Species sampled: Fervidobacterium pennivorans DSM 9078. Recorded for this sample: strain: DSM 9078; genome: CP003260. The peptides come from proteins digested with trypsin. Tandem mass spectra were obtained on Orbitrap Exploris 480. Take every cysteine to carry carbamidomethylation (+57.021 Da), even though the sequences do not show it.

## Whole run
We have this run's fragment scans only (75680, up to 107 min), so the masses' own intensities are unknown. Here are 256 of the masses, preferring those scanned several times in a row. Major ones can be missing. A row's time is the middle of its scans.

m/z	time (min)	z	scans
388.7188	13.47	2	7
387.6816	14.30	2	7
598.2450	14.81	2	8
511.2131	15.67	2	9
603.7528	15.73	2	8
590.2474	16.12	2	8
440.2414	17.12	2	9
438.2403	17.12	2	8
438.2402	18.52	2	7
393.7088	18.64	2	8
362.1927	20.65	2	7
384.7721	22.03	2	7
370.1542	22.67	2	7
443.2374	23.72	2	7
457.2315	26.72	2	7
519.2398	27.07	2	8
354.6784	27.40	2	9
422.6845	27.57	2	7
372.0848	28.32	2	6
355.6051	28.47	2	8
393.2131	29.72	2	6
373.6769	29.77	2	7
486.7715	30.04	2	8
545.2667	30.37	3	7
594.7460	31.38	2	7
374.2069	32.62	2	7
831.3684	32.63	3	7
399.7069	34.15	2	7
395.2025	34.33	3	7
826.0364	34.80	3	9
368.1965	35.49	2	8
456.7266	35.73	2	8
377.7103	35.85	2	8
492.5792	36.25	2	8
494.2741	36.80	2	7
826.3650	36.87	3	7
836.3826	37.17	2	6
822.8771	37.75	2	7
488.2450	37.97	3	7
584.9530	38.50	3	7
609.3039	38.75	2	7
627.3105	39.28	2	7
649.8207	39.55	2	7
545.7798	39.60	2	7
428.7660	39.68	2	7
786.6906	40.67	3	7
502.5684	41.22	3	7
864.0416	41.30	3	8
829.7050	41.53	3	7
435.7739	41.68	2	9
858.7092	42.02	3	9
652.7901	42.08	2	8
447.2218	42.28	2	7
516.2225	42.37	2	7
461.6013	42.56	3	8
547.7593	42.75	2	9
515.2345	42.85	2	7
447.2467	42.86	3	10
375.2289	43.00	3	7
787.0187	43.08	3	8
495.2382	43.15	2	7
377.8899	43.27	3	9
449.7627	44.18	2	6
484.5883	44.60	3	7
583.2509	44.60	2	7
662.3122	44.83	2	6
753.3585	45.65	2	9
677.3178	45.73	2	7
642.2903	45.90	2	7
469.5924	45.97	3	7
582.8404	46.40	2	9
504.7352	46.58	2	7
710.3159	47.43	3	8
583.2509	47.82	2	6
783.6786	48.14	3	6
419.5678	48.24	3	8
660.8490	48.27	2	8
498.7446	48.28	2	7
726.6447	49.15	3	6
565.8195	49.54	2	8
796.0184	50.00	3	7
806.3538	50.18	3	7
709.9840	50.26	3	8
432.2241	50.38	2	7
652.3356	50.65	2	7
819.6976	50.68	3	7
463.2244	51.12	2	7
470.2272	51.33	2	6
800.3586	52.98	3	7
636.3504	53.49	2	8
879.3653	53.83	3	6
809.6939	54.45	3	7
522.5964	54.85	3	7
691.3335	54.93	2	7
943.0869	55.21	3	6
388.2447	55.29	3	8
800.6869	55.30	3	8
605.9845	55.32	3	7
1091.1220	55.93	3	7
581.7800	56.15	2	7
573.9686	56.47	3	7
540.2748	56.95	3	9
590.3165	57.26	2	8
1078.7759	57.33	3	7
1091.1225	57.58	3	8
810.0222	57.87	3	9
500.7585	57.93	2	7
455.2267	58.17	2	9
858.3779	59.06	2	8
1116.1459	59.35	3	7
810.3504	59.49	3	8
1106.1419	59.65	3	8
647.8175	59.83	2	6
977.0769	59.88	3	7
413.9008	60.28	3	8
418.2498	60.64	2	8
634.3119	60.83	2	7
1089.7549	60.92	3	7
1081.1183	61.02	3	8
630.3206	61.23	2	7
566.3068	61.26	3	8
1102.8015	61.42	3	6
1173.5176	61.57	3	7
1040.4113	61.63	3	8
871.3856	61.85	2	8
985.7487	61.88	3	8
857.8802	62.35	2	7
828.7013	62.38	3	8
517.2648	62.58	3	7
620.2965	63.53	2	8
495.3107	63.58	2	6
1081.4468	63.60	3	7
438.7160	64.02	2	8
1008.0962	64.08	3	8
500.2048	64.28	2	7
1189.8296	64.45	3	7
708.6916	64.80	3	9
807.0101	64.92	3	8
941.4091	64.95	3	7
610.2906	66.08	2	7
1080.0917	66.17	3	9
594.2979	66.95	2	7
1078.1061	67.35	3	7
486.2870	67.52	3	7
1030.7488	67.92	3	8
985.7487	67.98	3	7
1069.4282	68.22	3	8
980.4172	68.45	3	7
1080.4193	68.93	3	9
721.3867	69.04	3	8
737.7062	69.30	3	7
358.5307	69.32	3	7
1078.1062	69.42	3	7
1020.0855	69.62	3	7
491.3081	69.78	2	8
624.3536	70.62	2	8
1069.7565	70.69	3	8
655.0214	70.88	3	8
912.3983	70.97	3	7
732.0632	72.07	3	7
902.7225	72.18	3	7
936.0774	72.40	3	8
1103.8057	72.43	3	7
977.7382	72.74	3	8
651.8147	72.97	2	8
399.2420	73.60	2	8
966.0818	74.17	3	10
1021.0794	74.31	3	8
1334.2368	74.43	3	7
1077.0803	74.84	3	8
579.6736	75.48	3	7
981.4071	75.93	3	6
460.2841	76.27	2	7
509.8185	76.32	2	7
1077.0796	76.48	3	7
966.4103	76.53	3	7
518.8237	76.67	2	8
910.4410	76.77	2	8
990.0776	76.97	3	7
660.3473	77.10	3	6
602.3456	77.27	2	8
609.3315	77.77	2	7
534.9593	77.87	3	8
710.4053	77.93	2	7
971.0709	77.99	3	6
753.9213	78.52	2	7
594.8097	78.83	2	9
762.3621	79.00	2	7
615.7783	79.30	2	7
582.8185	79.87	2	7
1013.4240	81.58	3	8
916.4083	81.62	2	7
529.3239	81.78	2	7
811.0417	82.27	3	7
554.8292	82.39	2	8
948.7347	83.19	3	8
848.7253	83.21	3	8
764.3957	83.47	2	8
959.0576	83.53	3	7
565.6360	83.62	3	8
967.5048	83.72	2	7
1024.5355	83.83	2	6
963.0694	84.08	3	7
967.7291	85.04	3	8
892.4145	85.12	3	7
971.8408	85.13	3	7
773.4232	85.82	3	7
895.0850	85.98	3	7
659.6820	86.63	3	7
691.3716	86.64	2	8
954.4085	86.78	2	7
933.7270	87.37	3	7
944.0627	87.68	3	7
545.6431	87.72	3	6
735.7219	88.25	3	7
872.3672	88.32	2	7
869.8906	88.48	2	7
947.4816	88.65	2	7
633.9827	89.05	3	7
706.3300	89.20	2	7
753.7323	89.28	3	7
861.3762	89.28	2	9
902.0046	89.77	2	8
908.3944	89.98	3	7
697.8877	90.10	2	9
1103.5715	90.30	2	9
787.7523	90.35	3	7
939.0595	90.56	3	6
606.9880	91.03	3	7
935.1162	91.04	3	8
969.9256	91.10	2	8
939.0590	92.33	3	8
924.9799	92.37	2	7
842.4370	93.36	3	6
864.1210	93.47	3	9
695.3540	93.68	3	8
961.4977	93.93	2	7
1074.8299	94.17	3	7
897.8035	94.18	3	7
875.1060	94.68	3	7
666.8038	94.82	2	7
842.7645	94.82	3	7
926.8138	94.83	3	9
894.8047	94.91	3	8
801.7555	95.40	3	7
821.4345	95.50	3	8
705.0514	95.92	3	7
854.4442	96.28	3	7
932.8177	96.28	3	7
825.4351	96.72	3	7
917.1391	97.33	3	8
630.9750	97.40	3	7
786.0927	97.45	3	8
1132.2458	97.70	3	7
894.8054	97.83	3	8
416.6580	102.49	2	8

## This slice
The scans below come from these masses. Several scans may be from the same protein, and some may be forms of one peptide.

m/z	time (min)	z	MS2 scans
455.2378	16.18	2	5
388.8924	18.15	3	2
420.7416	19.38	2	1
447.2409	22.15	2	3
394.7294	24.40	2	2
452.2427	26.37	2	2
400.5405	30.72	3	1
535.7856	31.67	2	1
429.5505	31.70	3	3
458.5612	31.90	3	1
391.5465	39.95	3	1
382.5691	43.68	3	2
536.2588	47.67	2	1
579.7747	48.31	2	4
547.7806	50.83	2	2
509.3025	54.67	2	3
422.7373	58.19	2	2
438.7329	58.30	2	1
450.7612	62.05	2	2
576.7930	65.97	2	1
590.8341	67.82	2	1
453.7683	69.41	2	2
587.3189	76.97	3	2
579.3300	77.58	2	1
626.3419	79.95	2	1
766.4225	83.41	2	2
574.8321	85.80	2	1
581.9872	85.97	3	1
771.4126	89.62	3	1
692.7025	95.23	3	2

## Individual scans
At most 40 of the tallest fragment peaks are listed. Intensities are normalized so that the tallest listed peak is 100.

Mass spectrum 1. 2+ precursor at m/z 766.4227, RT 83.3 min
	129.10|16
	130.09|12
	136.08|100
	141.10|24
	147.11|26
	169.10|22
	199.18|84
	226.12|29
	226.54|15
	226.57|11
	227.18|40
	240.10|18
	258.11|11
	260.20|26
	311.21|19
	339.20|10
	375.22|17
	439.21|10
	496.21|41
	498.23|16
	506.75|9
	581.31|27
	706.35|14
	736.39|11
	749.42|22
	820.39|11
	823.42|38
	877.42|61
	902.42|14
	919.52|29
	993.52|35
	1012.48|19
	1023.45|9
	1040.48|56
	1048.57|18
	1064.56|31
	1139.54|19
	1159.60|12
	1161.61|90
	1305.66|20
First choice: LIEQEGINFIDLK, probability 0.99
Explained peaks:
129.10,y1-H2O
130.09,y1-NH3
147.11,y1
199.18,a2
227.18,b2
260.20,y2
375.22,y3
749.42,y6
919.52,y8
1048.57,y9
1159.60,y10-NH3
1305.66,y11

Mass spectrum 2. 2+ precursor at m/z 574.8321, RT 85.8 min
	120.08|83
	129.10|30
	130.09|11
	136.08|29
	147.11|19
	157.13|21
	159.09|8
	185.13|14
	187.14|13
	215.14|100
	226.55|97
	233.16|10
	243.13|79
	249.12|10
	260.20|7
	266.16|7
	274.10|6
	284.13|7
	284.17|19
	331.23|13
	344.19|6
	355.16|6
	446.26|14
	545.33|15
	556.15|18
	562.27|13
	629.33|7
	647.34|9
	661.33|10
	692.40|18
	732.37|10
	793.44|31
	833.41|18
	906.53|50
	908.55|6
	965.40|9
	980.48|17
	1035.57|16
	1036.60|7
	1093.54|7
First choice: IELTFVDALK, probability 0.99
Explained peaks:
120.08,Imm-F
129.10,y1-H2O
130.09,y1-NH3
147.11,y1
157.13,internal AL-CO
185.13,internal AL
215.14,a2
243.13,b2
249.12,internal TF
260.20,y2
331.23,y3
446.26,y4
545.33,y5
692.40,y6
793.44,y7
906.53,y8
1035.57,y9

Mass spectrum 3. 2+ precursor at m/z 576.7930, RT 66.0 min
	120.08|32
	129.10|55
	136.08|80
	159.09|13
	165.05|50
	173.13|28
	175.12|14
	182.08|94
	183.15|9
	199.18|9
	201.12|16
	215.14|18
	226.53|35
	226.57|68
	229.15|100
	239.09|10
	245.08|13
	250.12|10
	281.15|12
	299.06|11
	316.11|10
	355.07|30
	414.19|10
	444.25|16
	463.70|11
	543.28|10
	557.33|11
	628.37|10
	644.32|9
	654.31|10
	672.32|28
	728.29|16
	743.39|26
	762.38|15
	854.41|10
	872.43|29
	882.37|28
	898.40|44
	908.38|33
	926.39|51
First choice: SIKDIADEVY, probability 0.99
Explained peaks:
136.08,Imm-Y
173.13,a2
182.08,y1
201.12,b2
281.15,y2
316.11,internal ADE
444.25,b4
557.33,b5
628.37,b6
743.39,b7
854.41,b8-H2O
872.43,b8

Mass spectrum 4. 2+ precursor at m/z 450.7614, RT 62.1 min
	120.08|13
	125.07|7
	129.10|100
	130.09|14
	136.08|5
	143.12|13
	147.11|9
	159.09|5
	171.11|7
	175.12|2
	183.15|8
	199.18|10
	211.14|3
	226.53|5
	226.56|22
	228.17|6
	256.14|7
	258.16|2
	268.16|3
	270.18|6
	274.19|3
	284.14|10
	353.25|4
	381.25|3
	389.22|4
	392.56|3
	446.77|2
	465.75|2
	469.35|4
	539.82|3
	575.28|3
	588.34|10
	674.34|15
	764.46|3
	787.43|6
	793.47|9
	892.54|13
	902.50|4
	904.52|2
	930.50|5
First choice: ILGIDDRV, probability 0.75; alternatively IIADNQVK, probability 0.15
Explained peaks (top candidate):
199.18,a2
274.19,y2
389.22,y3
674.34,y6
787.43,y7

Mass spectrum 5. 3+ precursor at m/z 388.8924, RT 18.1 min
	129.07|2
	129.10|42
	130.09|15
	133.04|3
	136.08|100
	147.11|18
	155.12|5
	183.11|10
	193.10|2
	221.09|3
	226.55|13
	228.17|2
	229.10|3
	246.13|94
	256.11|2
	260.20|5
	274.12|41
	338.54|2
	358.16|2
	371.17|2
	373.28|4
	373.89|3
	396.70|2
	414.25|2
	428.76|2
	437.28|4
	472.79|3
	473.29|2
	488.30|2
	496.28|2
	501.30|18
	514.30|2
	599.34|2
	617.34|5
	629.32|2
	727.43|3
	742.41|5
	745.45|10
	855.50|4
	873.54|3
First choice: YGAKKEDLLK, probability 0.99
Explained peaks:
129.07,internal GA
129.10,y1-H2O
130.09,y1-NH3
136.08,Imm-Y
147.11,y1
193.10,a2
221.09,b2
260.20,y2
274.12,b3-H2O
358.16,internal EDL
373.28,y3
396.70,b7++
428.76,y7-NH3++
437.28,y7++
472.79,y8++
488.30,y4
501.30,y9++
599.34,y5-H2O
617.34,y5
727.43,y6-H2O
745.45,y6
873.54,y7

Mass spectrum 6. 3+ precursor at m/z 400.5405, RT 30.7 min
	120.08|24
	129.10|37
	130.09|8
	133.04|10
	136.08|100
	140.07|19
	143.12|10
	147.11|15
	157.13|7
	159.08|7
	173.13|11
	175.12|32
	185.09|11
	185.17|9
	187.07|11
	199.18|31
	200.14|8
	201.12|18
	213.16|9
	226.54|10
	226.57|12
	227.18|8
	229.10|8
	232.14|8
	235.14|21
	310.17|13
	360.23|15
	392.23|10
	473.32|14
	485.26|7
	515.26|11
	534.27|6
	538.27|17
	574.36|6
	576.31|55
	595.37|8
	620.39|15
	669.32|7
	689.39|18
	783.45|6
First choice: ETGEYFIGRK, probability 0.99
Explained peaks:
120.08,Imm-F
129.10,y1-H2O
130.09,y1-NH3
136.08,Imm-Y
147.11,y1
360.23,y3
392.23,y6++
473.32,y4
485.26,y8++
620.39,y5
783.45,y6

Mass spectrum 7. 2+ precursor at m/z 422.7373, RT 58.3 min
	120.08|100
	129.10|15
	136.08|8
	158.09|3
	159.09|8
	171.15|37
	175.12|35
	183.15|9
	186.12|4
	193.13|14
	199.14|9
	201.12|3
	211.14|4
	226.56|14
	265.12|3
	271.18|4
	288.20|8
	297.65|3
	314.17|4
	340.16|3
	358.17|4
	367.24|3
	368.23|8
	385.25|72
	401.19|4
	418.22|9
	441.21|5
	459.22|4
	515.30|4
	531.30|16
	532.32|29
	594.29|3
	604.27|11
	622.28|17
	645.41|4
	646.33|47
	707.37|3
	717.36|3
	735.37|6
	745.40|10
First choice: VVDLWGR, probability 0.99
Explained peaks:
158.09,y1-NH3
159.09,Imm-W
171.15,a2
175.12,y1
199.14,b2
314.17,b3
401.19,y3-NH3
418.22,y3
531.30,y4
646.33,y5
745.40,y6
Likely interfering peptide: DGGKTYIFPIR, 3+, precursor 422.90. Ions: y2 288.20, y3 385.25, b5 459.22, y4 532.32, b6 622.28, y5 645.41, b7 735.37

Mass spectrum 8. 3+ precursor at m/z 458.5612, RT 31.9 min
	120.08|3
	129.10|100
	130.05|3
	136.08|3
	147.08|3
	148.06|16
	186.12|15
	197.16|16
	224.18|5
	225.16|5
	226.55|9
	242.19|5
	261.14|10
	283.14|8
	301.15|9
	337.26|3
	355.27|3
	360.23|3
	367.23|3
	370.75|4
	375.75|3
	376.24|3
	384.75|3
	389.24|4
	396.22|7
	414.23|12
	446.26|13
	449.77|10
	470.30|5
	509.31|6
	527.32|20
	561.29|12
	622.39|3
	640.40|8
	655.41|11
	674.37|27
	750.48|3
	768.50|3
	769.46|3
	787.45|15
First choice: SSETGEYFIGRK, probability 0.60
Explained peaks:
120.08,Imm-F
129.10,y1-H2O
136.08,Imm-Y
147.08,a2
360.23,y3

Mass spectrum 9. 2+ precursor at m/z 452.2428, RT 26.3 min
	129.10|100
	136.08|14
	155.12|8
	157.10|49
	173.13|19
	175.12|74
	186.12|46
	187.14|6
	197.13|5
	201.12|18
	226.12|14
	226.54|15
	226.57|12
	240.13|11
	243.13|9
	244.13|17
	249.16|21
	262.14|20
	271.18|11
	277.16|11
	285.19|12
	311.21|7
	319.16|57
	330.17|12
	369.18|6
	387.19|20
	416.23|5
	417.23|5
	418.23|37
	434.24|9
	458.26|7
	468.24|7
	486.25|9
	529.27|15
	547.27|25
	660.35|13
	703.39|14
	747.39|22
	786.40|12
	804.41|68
First choice: VGSLEVGKD, probability 0.50; alternatively VGSIEVGKD, probability 0.50
Explained peaks (top candidate):
129.10,a2
157.10,b2
173.13,internal SL-CO
186.12,internal GK
201.12,internal SL
226.12,b3-H2O
243.13,internal LE
244.13,b3
262.14,y2
285.19,internal VGK
319.16,y3
330.17,internal SLE
387.19,internal GSLE
418.23,y4
458.26,a5
468.24,b5-H2O
486.25,b5
529.27,y5-H2O
547.27,y5
660.35,y6
747.39,y7
786.40,y8-H2O
804.41,y8

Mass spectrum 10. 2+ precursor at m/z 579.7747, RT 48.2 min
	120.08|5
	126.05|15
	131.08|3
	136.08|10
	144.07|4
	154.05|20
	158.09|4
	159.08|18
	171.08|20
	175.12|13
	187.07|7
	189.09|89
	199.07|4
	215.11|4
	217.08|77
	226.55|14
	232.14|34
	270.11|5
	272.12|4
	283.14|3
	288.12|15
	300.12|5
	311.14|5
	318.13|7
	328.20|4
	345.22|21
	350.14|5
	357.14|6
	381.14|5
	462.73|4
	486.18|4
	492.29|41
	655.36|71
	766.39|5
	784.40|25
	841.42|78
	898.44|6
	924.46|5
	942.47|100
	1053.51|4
First choice: SETGEYFIGR, probability 0.99
Explained peaks:
120.08,Imm-F
131.08,internal TG-CO
136.08,Imm-Y
158.09,y1-NH3
159.08,internal TG
175.12,y1
187.07,internal GE
189.09,a2
199.07,b2-H2O
215.11,y2-NH3
217.08,b2
232.14,y2
270.11,internal ETG-H2O
283.14,internal YF-CO
288.12,internal ETG
300.12,b3-H2O
311.14,internal YF
318.13,b3
328.20,y3-NH3
345.22,y3
350.14,internal GEY
357.14,b4-H2O
462.73,y8-H2O++
486.18,b5-H2O
492.29,y4
655.36,y5
766.39,y6-H2O
784.40,y6
841.42,y7
924.46,y8-H2O
942.47,y8
1053.51,y9-H2O

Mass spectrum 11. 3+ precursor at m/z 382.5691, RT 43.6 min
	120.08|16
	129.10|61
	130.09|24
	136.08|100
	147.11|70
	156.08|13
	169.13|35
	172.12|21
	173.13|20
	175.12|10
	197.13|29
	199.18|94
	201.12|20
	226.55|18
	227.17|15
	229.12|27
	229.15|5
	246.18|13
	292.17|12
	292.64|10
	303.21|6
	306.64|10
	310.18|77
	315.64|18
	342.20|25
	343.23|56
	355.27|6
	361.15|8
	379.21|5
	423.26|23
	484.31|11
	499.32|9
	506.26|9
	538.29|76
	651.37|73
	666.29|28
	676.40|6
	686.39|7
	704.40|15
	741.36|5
First choice: KLLEYGVPVK, probability 0.99
Explained peaks:
129.10,y1-H2O
130.09,y1-NH3
136.08,Imm-Y
147.11,y1
169.13,b3-H2O++
172.12,y3++
229.15,y2-NH3
246.18,y2
343.23,y3
355.27,b3
484.31,b4
499.32,y5
686.39,b6-H2O
704.40,b6

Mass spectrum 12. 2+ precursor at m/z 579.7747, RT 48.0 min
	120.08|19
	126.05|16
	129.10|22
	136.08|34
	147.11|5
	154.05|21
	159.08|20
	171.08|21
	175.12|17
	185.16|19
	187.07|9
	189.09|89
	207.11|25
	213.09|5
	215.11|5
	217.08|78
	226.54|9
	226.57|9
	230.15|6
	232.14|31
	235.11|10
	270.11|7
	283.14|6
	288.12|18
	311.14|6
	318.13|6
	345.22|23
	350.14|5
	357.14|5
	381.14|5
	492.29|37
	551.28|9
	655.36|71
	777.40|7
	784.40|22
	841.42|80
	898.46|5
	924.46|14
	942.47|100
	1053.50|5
Same precursor as scan 10 and at about the same time. Shared peaks include that scan's y1, y2, y3, y4, y5, y6, y7 and y8.
First choice: SETGEYFIGR, probability 0.99
Explained peaks:
120.08,Imm-F
136.08,Imm-Y
159.08,internal TG
175.12,y1
187.07,internal GE
189.09,a2
215.11,y2-NH3
217.08,b2
232.14,y2
270.11,internal ETG-H2O
283.14,internal YF-CO
288.12,internal ETG
311.14,internal YF
318.13,b3
345.22,y3
350.14,internal GEY
357.14,b4-H2O
492.29,y4
655.36,y5
784.40,y6
841.42,y7
924.46,y8-H2O
942.47,y8
1053.50,y9-H2O

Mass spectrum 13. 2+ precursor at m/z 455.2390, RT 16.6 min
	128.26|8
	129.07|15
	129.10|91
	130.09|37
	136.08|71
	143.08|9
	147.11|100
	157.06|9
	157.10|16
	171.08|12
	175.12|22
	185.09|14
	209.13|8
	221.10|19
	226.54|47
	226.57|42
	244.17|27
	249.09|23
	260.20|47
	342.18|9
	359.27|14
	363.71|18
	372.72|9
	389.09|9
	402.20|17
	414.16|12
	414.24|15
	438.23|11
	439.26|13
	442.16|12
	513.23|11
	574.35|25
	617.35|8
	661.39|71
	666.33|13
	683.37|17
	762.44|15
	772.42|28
First choice: M(ox)TSSQVLK, probability 0.99
Explained peaks:
129.10,y1-H2O
130.09,y1-NH3
147.11,y1
185.09,b2-CH4SO
221.10,a2
244.17,y4++
249.09,b2
260.20,y2
359.27,y3
372.72,y7-H2O++
402.20,internal SSQV
574.35,y5
661.39,y6
762.44,y7

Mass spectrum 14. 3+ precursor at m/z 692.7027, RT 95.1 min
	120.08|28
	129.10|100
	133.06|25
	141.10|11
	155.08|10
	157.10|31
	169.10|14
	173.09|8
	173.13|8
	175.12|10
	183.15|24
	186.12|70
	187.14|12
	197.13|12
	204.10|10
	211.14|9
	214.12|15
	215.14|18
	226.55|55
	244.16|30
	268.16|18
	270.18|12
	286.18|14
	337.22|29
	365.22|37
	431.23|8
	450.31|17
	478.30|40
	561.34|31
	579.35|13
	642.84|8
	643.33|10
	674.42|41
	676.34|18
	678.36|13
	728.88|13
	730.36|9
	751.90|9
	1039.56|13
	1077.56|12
First choice: GVLTAIMVDHPVIHLEFAN, probability 0.80
Explained peaks:
120.08,Imm-F
129.10,a2
133.06,y1
157.10,b2
204.10,y2
268.16,internal LTA-H2O
270.18,b3
286.18,internal LTA
730.36,y6
1039.56,y9

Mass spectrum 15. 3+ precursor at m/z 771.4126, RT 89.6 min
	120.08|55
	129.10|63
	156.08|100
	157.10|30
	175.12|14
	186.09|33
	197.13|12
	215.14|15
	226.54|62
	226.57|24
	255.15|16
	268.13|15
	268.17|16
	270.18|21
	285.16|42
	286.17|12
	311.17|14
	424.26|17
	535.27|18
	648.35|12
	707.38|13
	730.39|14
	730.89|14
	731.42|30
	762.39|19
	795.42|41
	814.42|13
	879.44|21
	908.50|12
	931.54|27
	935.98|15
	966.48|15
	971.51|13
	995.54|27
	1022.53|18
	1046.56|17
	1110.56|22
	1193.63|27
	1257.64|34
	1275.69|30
First choice: GVLTAIMVDHPVIHLEFANVH, probability 0.90
Explained peaks:
120.08,Imm-F
129.10,a2
156.08,y1
157.10,b2
255.15,y2
268.17,internal LTA-H2O
270.18,b3
285.16,internal ANV
286.17,internal LTA
424.26,b5-H2O
879.44,y15++
935.98,y16++
966.48,y8
971.51,y17++
1275.69,y11

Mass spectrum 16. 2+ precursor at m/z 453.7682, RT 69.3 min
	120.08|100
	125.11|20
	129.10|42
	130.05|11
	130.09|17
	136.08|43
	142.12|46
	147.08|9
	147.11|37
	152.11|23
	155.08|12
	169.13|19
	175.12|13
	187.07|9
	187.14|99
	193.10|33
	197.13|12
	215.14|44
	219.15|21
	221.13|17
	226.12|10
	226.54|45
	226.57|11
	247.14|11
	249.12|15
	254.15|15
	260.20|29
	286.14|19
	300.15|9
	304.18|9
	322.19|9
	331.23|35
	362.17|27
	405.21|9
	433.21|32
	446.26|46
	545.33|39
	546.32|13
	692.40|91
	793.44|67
Compared with scan 2, the neutral mass is about 242.13 Da lighter. The peaks in common include that scan's y1, y2, y3, y4, y5, y6 and y7.
First choice: LTFVDALK, probability 0.99
Explained peaks:
120.08,Imm-F
129.10,y1-H2O
130.09,y1-NH3
147.11,y1
187.07,internal DA
187.14,a2
197.13,b2-H2O
215.14,b2
219.15,internal FV-CO
221.13,internal TF-CO
247.14,internal FV
249.12,internal TF
260.20,y2
286.14,internal VDA
300.15,internal DAL
331.23,y3
362.17,internal FVD
433.21,internal FVDA
446.26,y4
545.33,y5
692.40,y6
793.44,y7

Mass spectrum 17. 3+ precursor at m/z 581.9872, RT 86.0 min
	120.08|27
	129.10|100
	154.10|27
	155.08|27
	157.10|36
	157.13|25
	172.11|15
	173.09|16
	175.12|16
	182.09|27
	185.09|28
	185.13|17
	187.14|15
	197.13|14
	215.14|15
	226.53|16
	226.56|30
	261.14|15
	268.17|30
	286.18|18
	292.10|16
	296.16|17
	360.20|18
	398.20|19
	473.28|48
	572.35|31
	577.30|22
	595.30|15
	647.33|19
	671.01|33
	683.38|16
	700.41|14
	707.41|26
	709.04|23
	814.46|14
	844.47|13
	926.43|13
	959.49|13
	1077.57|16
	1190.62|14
Compared with scan 15, this peptide measures about 568.28 Da lighter. The peaks in common include that scan's b2. Shifted by that mass, divided by the ion's charge: that scan's y8 to 398.20 (y3 here), y11 to 707.41 (y6 here), y15++ to 595.30 (y10++ here).
First choice: GVLTAIMVDHPVIHLE, probability 0.90
Explained peaks:
129.10,a2
157.10,b2
261.14,y2
268.17,internal LTA-H2O
286.18,internal LTA
398.20,y3
595.30,y10++
707.41,y6
844.47,y7
959.49,y8

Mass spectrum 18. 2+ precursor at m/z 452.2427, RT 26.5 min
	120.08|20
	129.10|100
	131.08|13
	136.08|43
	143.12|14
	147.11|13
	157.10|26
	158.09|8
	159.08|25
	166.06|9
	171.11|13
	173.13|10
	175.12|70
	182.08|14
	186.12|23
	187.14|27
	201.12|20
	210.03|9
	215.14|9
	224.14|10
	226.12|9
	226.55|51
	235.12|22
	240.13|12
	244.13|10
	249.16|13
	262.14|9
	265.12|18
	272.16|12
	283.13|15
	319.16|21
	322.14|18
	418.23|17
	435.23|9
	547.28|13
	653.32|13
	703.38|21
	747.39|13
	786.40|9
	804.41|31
First choice: VGSLEVGKD, probability 0.50; alternatively VGSIEVGKD, probability 0.50
Explained peaks (top candidate):
129.10,a2
157.10,b2
226.12,b3-H2O
244.13,b3
262.14,y2
319.16,y3
418.23,y4
547.28,y5
747.39,y7
786.40,y8-H2O
804.41,y8

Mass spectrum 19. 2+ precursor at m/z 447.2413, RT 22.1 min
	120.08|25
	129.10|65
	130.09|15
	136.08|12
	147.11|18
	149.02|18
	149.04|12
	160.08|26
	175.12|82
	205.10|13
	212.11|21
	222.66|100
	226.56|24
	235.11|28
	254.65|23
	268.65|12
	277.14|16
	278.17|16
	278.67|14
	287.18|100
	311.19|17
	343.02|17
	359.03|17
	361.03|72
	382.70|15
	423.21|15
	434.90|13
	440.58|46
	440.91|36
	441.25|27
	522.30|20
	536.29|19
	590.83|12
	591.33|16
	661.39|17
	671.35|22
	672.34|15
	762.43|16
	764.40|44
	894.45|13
Against scan 13, the neutral mass is about 16.00 Da lighter. Shared peaks include that scan's y1, y6 and y7.
First choice: MTSSQVLK, probability 0.90
Explained peaks:
129.10,y1-H2O
130.09,y1-NH3
147.11,y1
205.10,a2
661.39,y6
762.43,y7

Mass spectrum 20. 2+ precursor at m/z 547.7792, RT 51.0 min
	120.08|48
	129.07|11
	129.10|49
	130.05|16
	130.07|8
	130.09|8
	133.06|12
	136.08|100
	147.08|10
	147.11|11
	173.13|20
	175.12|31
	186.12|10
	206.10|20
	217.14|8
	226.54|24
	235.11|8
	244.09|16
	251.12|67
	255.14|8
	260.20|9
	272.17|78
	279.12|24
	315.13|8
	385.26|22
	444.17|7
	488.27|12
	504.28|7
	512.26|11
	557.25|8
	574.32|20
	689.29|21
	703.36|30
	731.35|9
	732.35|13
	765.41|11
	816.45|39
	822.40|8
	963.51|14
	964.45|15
First choice: MFIEGQEIK, probability 0.95
Explained peaks:
120.08,Imm-F
129.10,y1-H2O
130.09,y1-NH3
147.11,y1
251.12,a2
260.20,y2
279.12,b2
315.13,internal EGQ
444.17,internal EGQE
574.32,y5
703.36,y6
816.45,y7
963.51,y8

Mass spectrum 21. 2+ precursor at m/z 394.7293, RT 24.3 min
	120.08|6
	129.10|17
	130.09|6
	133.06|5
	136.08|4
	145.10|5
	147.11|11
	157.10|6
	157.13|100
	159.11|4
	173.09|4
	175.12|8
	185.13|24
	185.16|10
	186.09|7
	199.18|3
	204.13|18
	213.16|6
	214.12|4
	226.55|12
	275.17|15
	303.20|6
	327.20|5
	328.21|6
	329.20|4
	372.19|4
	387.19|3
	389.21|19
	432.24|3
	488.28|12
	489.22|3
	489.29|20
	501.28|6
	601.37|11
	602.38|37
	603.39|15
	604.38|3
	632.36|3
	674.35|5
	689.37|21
First choice: VGSLEVGK, probability 0.50; alternatively VGSIEVGK, probability 0.50
Explained peaks (top candidate):
129.10,a2
130.09,y1-NH3
147.11,y1
157.10,b2
204.13,y2
303.20,y3
432.24,y4
632.36,y6
Likely interfering peptide: AIIVNAGK, 2+, precursor 393.25. Ions: b2 185.13, y3 275.17, y4 389.21, y5 488.28, y6 601.37

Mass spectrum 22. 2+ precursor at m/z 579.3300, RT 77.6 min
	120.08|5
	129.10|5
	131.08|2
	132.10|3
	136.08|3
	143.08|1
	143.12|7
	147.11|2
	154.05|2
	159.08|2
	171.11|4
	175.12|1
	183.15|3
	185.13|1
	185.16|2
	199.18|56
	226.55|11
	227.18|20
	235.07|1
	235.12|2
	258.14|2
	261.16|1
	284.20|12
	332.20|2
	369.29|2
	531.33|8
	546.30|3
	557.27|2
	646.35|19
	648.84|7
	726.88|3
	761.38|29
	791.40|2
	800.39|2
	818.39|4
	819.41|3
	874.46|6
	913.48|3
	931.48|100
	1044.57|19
First choice: ILGIDDRVGSL, probability 0.99
Explained peaks:
132.10,y1
143.12,internal LG-CO
171.11,internal LG
199.18,a2
227.18,b2
258.14,y3-H2O
284.20,b3
531.33,y5
646.35,y6
761.38,y7
874.46,y8
913.48,y9-H2O
931.48,y9
1044.57,y10

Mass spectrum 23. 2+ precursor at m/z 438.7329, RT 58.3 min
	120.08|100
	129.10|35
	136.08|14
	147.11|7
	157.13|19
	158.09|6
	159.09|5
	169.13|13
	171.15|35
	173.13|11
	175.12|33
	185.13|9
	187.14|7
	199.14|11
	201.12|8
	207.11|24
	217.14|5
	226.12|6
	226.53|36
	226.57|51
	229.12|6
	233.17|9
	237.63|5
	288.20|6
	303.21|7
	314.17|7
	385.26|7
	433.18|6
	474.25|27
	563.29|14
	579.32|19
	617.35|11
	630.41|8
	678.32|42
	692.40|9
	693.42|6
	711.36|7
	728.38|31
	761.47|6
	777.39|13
Relative to scan 7, this peptide measures about 31.99 Da heavier. Recurring here: scan 7's b2, b3 and y1. Shifted by that mass: scan 7's y4 to 563.29, y5 to 678.32, y6 to 777.39.
First choice: VVDLW(diox)GR, probability 0.85
Explained peaks:
158.09,y1-NH3
159.09,Imm-W
171.15,a2
175.12,y1
199.14,b2
314.17,b3
433.18,y3-NH3
563.29,y4
678.32,y5
777.39,y6

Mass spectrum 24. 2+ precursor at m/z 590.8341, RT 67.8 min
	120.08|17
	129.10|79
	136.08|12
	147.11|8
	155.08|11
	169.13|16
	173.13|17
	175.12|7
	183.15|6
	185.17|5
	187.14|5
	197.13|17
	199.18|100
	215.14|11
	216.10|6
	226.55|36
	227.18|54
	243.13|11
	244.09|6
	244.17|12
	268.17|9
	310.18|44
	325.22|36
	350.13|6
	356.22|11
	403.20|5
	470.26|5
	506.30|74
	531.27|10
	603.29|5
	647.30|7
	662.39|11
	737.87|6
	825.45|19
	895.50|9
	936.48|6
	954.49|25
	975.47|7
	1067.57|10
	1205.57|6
First choice: LLEYGVPVKY, probability 0.99
Explained peaks:
136.08,Imm-Y
169.13,internal VP-CO
197.13,internal VP
199.18,a2
215.14,internal LE-CO
227.18,b2
243.13,internal LE
310.18,y2
325.22,internal PVK
350.13,internal EYG
356.22,b3
506.30,y4
662.39,y6
825.45,y7
936.48,y8-H2O
954.49,y8
1067.57,y9

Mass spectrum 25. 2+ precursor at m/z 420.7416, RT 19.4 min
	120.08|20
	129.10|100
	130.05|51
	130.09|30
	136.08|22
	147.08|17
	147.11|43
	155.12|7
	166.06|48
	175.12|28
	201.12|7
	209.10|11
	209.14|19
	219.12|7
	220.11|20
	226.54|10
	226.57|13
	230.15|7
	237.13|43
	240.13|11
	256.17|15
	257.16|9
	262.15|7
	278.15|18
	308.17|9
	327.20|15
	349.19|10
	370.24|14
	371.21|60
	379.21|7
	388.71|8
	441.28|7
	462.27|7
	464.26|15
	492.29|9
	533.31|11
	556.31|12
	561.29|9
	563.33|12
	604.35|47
First choice: VHAALAMK, probability 0.99
Explained peaks:
129.10,y1-H2O
130.09,y1-NH3
147.11,y1
209.10,internal HA
209.14,a2
237.13,b2
256.17,internal AAL
278.15,y2
308.17,b3
327.20,internal AALA
349.19,y3
371.21,y7++
379.21,b4
462.27,y4
492.29,b5
533.31,y5
563.33,b6
604.35,y6

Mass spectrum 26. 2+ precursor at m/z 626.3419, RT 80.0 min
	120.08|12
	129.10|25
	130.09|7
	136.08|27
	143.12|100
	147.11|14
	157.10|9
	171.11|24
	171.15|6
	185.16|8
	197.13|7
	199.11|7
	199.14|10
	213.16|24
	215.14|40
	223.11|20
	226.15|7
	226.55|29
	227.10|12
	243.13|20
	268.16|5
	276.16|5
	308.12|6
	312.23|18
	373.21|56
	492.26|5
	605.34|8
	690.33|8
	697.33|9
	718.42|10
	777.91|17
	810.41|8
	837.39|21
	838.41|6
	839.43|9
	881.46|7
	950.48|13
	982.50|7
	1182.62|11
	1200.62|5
First choice: GVLTAIMVDHPV, probability 0.99
Explained peaks:
129.10,a2
157.10,b2
197.13,y2-H2O
215.14,y2
697.33,y6
810.41,y7
881.46,y8
982.50,y9

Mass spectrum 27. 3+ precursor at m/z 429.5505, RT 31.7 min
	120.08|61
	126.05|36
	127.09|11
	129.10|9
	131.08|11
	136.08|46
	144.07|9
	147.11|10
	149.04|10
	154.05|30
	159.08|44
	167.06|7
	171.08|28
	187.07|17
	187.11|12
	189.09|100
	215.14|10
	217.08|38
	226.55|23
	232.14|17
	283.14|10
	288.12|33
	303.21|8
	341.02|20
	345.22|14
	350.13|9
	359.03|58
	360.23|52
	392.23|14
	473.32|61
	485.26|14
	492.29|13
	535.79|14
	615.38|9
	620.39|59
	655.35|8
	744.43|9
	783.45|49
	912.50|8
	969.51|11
Against scan 6, this peptide measures about 87.03 Da heavier. Shared peaks include that scan's y1, y3, y4, y5, y6, y6++ and y8++.
First choice: SETGEYFIGRK, probability 0.99
Explained peaks:
120.08,Imm-F
129.10,y1-H2O
131.08,internal TG-CO
136.08,Imm-Y
147.11,y1
159.08,internal TG
187.07,internal GE
189.09,a2
217.08,b2
288.12,internal ETG
303.21,y2
350.13,internal GEY
360.23,y3
392.23,y6++
473.32,y4
485.26,y8++
535.79,y9++
620.39,y5
783.45,y6
912.50,y7
969.51,y8

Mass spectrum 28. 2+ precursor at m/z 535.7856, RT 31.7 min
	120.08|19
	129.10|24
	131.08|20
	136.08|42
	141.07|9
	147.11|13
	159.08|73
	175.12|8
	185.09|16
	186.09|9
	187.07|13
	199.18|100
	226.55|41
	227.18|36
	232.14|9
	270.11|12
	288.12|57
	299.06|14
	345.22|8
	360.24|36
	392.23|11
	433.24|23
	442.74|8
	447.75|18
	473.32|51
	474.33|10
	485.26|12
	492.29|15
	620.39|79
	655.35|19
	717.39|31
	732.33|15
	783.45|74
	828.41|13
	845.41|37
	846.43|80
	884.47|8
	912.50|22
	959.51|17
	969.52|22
Against scan 6, this peptide measures about 129.04 Da lighter. Shared peaks include that scan's y1, y3, y4, y5, y6, y6++ and y8++.
First choice: TGEYFIGRK, probability 0.99
Explained peaks:
120.08,Imm-F
129.10,y1-H2O
131.08,a2
136.08,Imm-Y
141.07,b2-H2O
147.11,y1
159.08,b2
187.07,internal GE
270.11,b3-H2O
288.12,b3
360.24,y3
392.23,y6++
447.75,y7-H2O++
473.32,y4
485.26,y8++
620.39,y5
783.45,y6
912.50,y7
969.52,y8

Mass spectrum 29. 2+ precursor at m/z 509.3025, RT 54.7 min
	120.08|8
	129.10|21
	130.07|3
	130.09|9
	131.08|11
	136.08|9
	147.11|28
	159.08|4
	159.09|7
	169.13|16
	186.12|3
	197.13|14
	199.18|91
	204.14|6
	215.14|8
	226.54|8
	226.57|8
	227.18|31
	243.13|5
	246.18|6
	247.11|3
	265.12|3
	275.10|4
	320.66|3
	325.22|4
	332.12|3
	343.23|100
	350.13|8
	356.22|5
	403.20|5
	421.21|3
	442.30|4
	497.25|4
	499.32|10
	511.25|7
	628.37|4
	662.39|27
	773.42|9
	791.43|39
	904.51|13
Against scan 11, the neutral mass is about 128.10 Da lighter. Recurring here: scan 11's y1, y2, y3 and y5. Moved by the same mass: scan 11's b3 to 227.18 (b2 here), b4 to 356.22 (b3 here).
First choice: LLEYGVPVK, probability 0.99
Explained peaks:
129.10,y1-H2O
130.09,y1-NH3
136.08,Imm-Y
147.11,y1
169.13,internal VP-CO
197.13,internal VP
199.18,a2
215.14,internal LE-CO
227.18,b2
243.13,internal LE
246.18,y2
325.22,y3-H2O
332.12,internal EYG-H2O
343.23,y3
350.13,internal EYG
356.22,b3
442.30,y4
499.32,y5
662.39,y6
773.42,y7-H2O
791.43,y7
904.51,y8

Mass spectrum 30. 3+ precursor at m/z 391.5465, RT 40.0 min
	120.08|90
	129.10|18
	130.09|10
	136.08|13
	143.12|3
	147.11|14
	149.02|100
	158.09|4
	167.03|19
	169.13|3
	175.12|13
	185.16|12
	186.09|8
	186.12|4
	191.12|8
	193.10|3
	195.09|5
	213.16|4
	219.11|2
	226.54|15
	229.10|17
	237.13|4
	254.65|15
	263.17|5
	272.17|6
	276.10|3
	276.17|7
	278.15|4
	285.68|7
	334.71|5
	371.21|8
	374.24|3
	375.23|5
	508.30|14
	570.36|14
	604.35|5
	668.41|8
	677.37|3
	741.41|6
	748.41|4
Compared with scan 25, this peptide measures about 332.15 Da heavier. Recurring here: that scan's y1, y2, y6 and y7++.
First choice: FANVHAALAMK, probability 0.85
Explained peaks:
120.08,Imm-F
129.10,y1-H2O
130.09,y1-NH3
147.11,y1
191.12,a2
219.11,b2
278.15,y2
371.21,y7++
604.35,y6
741.41,y7

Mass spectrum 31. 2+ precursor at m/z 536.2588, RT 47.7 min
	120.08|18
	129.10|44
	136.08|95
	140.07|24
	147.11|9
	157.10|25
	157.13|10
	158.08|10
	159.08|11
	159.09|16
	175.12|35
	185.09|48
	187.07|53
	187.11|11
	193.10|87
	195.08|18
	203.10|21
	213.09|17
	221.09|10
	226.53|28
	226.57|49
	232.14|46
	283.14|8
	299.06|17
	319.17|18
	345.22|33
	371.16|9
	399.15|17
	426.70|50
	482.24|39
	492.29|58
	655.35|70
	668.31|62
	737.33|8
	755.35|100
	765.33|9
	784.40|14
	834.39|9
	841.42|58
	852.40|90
Compared with scan 10, this peptide measures about 87.03 Da lighter. The peaks in common include that scan's y1, y2, y3, y4, y5, y6 and y7.
First choice: ETGEYFIGR, probability 0.99
Explained peaks:
120.08,Imm-F
136.08,Imm-Y
175.12,y1
203.10,a2
213.09,b2-H2O
232.14,y2
345.22,y3
399.15,b4-H2O
492.29,y4
655.35,y5
784.40,y6
841.42,y7

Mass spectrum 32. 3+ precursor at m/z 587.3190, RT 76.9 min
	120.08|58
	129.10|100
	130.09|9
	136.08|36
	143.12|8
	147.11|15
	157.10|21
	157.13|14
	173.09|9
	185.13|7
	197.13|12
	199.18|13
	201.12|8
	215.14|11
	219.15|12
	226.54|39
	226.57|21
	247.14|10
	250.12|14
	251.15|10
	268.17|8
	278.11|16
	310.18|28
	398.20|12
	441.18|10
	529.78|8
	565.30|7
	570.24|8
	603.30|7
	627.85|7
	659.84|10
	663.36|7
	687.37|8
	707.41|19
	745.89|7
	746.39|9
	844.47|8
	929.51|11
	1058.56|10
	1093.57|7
Compared with scan 17, this peptide measures about 16.00 Da heavier. Shared peaks include scan 17's b2, y3, y6 and y7. Shifted by that mass, divided by the ion's charge: that scan's y10++ to 603.30.
First choice: GVLTAIM(ox)VDHPVIHLE, probability 0.99
Explained peaks:
129.10,a2
157.10,b2
247.14,y4-H2O++
398.20,y3
529.78,y9++
603.30,y10++
627.85,y11-CH4SO++
659.84,y11++
707.41,y6
745.89,y13++
746.39,y13++ 13C
844.47,y7
1058.56,y9

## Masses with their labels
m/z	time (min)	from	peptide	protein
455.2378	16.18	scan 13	M(ox)TSSQVLK	Glutamine synthetase, type I (H9UEH6)
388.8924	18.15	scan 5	YGAKKEDLLK	Amidohydrolase, imidazolonepropionase (H9UB97)
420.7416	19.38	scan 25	VHAALAMK	Amidohydrolase, imidazolonepropionase (H9UB97)
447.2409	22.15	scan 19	MTSSQVLK	Glutamine synthetase, type I (H9UEH6)
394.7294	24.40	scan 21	VGSLEVGK (I or L uncertain)	Amidohydrolase, imidazolonepropionase (H9UB97)
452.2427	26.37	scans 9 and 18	VGSLEVGKD (I or L uncertain)	Amidohydrolase, imidazolonepropionase (H9UB97)
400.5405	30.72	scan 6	ETGEYFIGRK	Glutamine synthetase, type I (H9UEH6)
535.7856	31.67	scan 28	TGEYFIGRK	Glutamine synthetase, type I (H9UEH6)
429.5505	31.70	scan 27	SETGEYFIGRK	Glutamine synthetase, type I (H9UEH6)
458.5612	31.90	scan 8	SSETGEYFIGRK (uncertain)	Glutamine synthetase, type I (H9UEH6), if the peptide is right
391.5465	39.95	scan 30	FANVHAALAMK	Amidohydrolase, imidazolonepropionase (H9UB97)
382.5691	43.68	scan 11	KLLEYGVPVK	Glutamine synthetase, type I (H9UEH6)
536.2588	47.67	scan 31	ETGEYFIGR	Glutamine synthetase, type I (H9UEH6)
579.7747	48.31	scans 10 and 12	SETGEYFIGR	Glutamine synthetase, type I (H9UEH6)
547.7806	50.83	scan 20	MFIEGQEIK	Amidohydrolase, imidazolonepropionase (H9UB97)
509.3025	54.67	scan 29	LLEYGVPVK	Glutamine synthetase, type I (H9UEH6)
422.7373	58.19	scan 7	VVDLWGR	Glutamine synthetase, type I (H9UEH6)
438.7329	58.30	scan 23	VVDLW(diox)GR	Glutamine synthetase, type I (H9UEH6)
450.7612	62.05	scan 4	ILGIDDRV (uncertain)	Amidohydrolase, imidazolonepropionase (H9UB97), if the peptide is right
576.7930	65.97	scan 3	SIKDIADEVY	Glutamine synthetase, type I (H9UEH6)
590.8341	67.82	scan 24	LLEYGVPVKY	Glutamine synthetase, type I (H9UEH6)
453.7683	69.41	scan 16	LTFVDALK	Glutamine synthetase, type I (H9UEH6)
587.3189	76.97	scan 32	GVLTAIM(ox)VDHPVIHLE	Amidohydrolase, imidazolonepropionase (H9UB97)
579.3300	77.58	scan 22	ILGIDDRVGSL	Amidohydrolase, imidazolonepropionase (H9UB97)
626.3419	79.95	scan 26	GVLTAIMVDHPV	Amidohydrolase, imidazolonepropionase (H9UB97)
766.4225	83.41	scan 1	LIEQEGINFIDLK	Glutamine synthetase, type I (H9UEH6)
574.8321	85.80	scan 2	IELTFVDALK	Glutamine synthetase, type I (H9UEH6)
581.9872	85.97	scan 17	GVLTAIMVDHPVIHLE	Amidohydrolase, imidazolonepropionase (H9UB97)
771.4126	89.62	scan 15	GVLTAIMVDHPVIHLEFANVH	Amidohydrolase, imidazolonepropionase (H9UB97)
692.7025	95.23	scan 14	GVLTAIMVDHPVIHLEFAN (uncertain)	Amidohydrolase, imidazolonepropionase (H9UB97), if the peptide is right

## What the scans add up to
- Scans 1, 2, 3, 6, 7, 10, 11, 12, 13, 16, 19, 23, 24, 27, 28, 29 and 31: 14 peptides of Glutamine synthetase, type I (Ferpe_1870, H9UEH6). These scans cover residues 1-28, 114-123, 159-169, 191-201 and 213-222 of its 456 residues. Scan 8 may belong here too.
- Scans 5, 9, 15, 17, 18, 20, 21, 22, 25, 26, 30 and 32: 10 peptides of Amidohydrolase, imidazolonepropionase (Ferpe_0662, H9UB97). These scans cover residues 294-330, 339-354 and 374-382 of its 386 residues. Scans 4 and 14 may belong here too.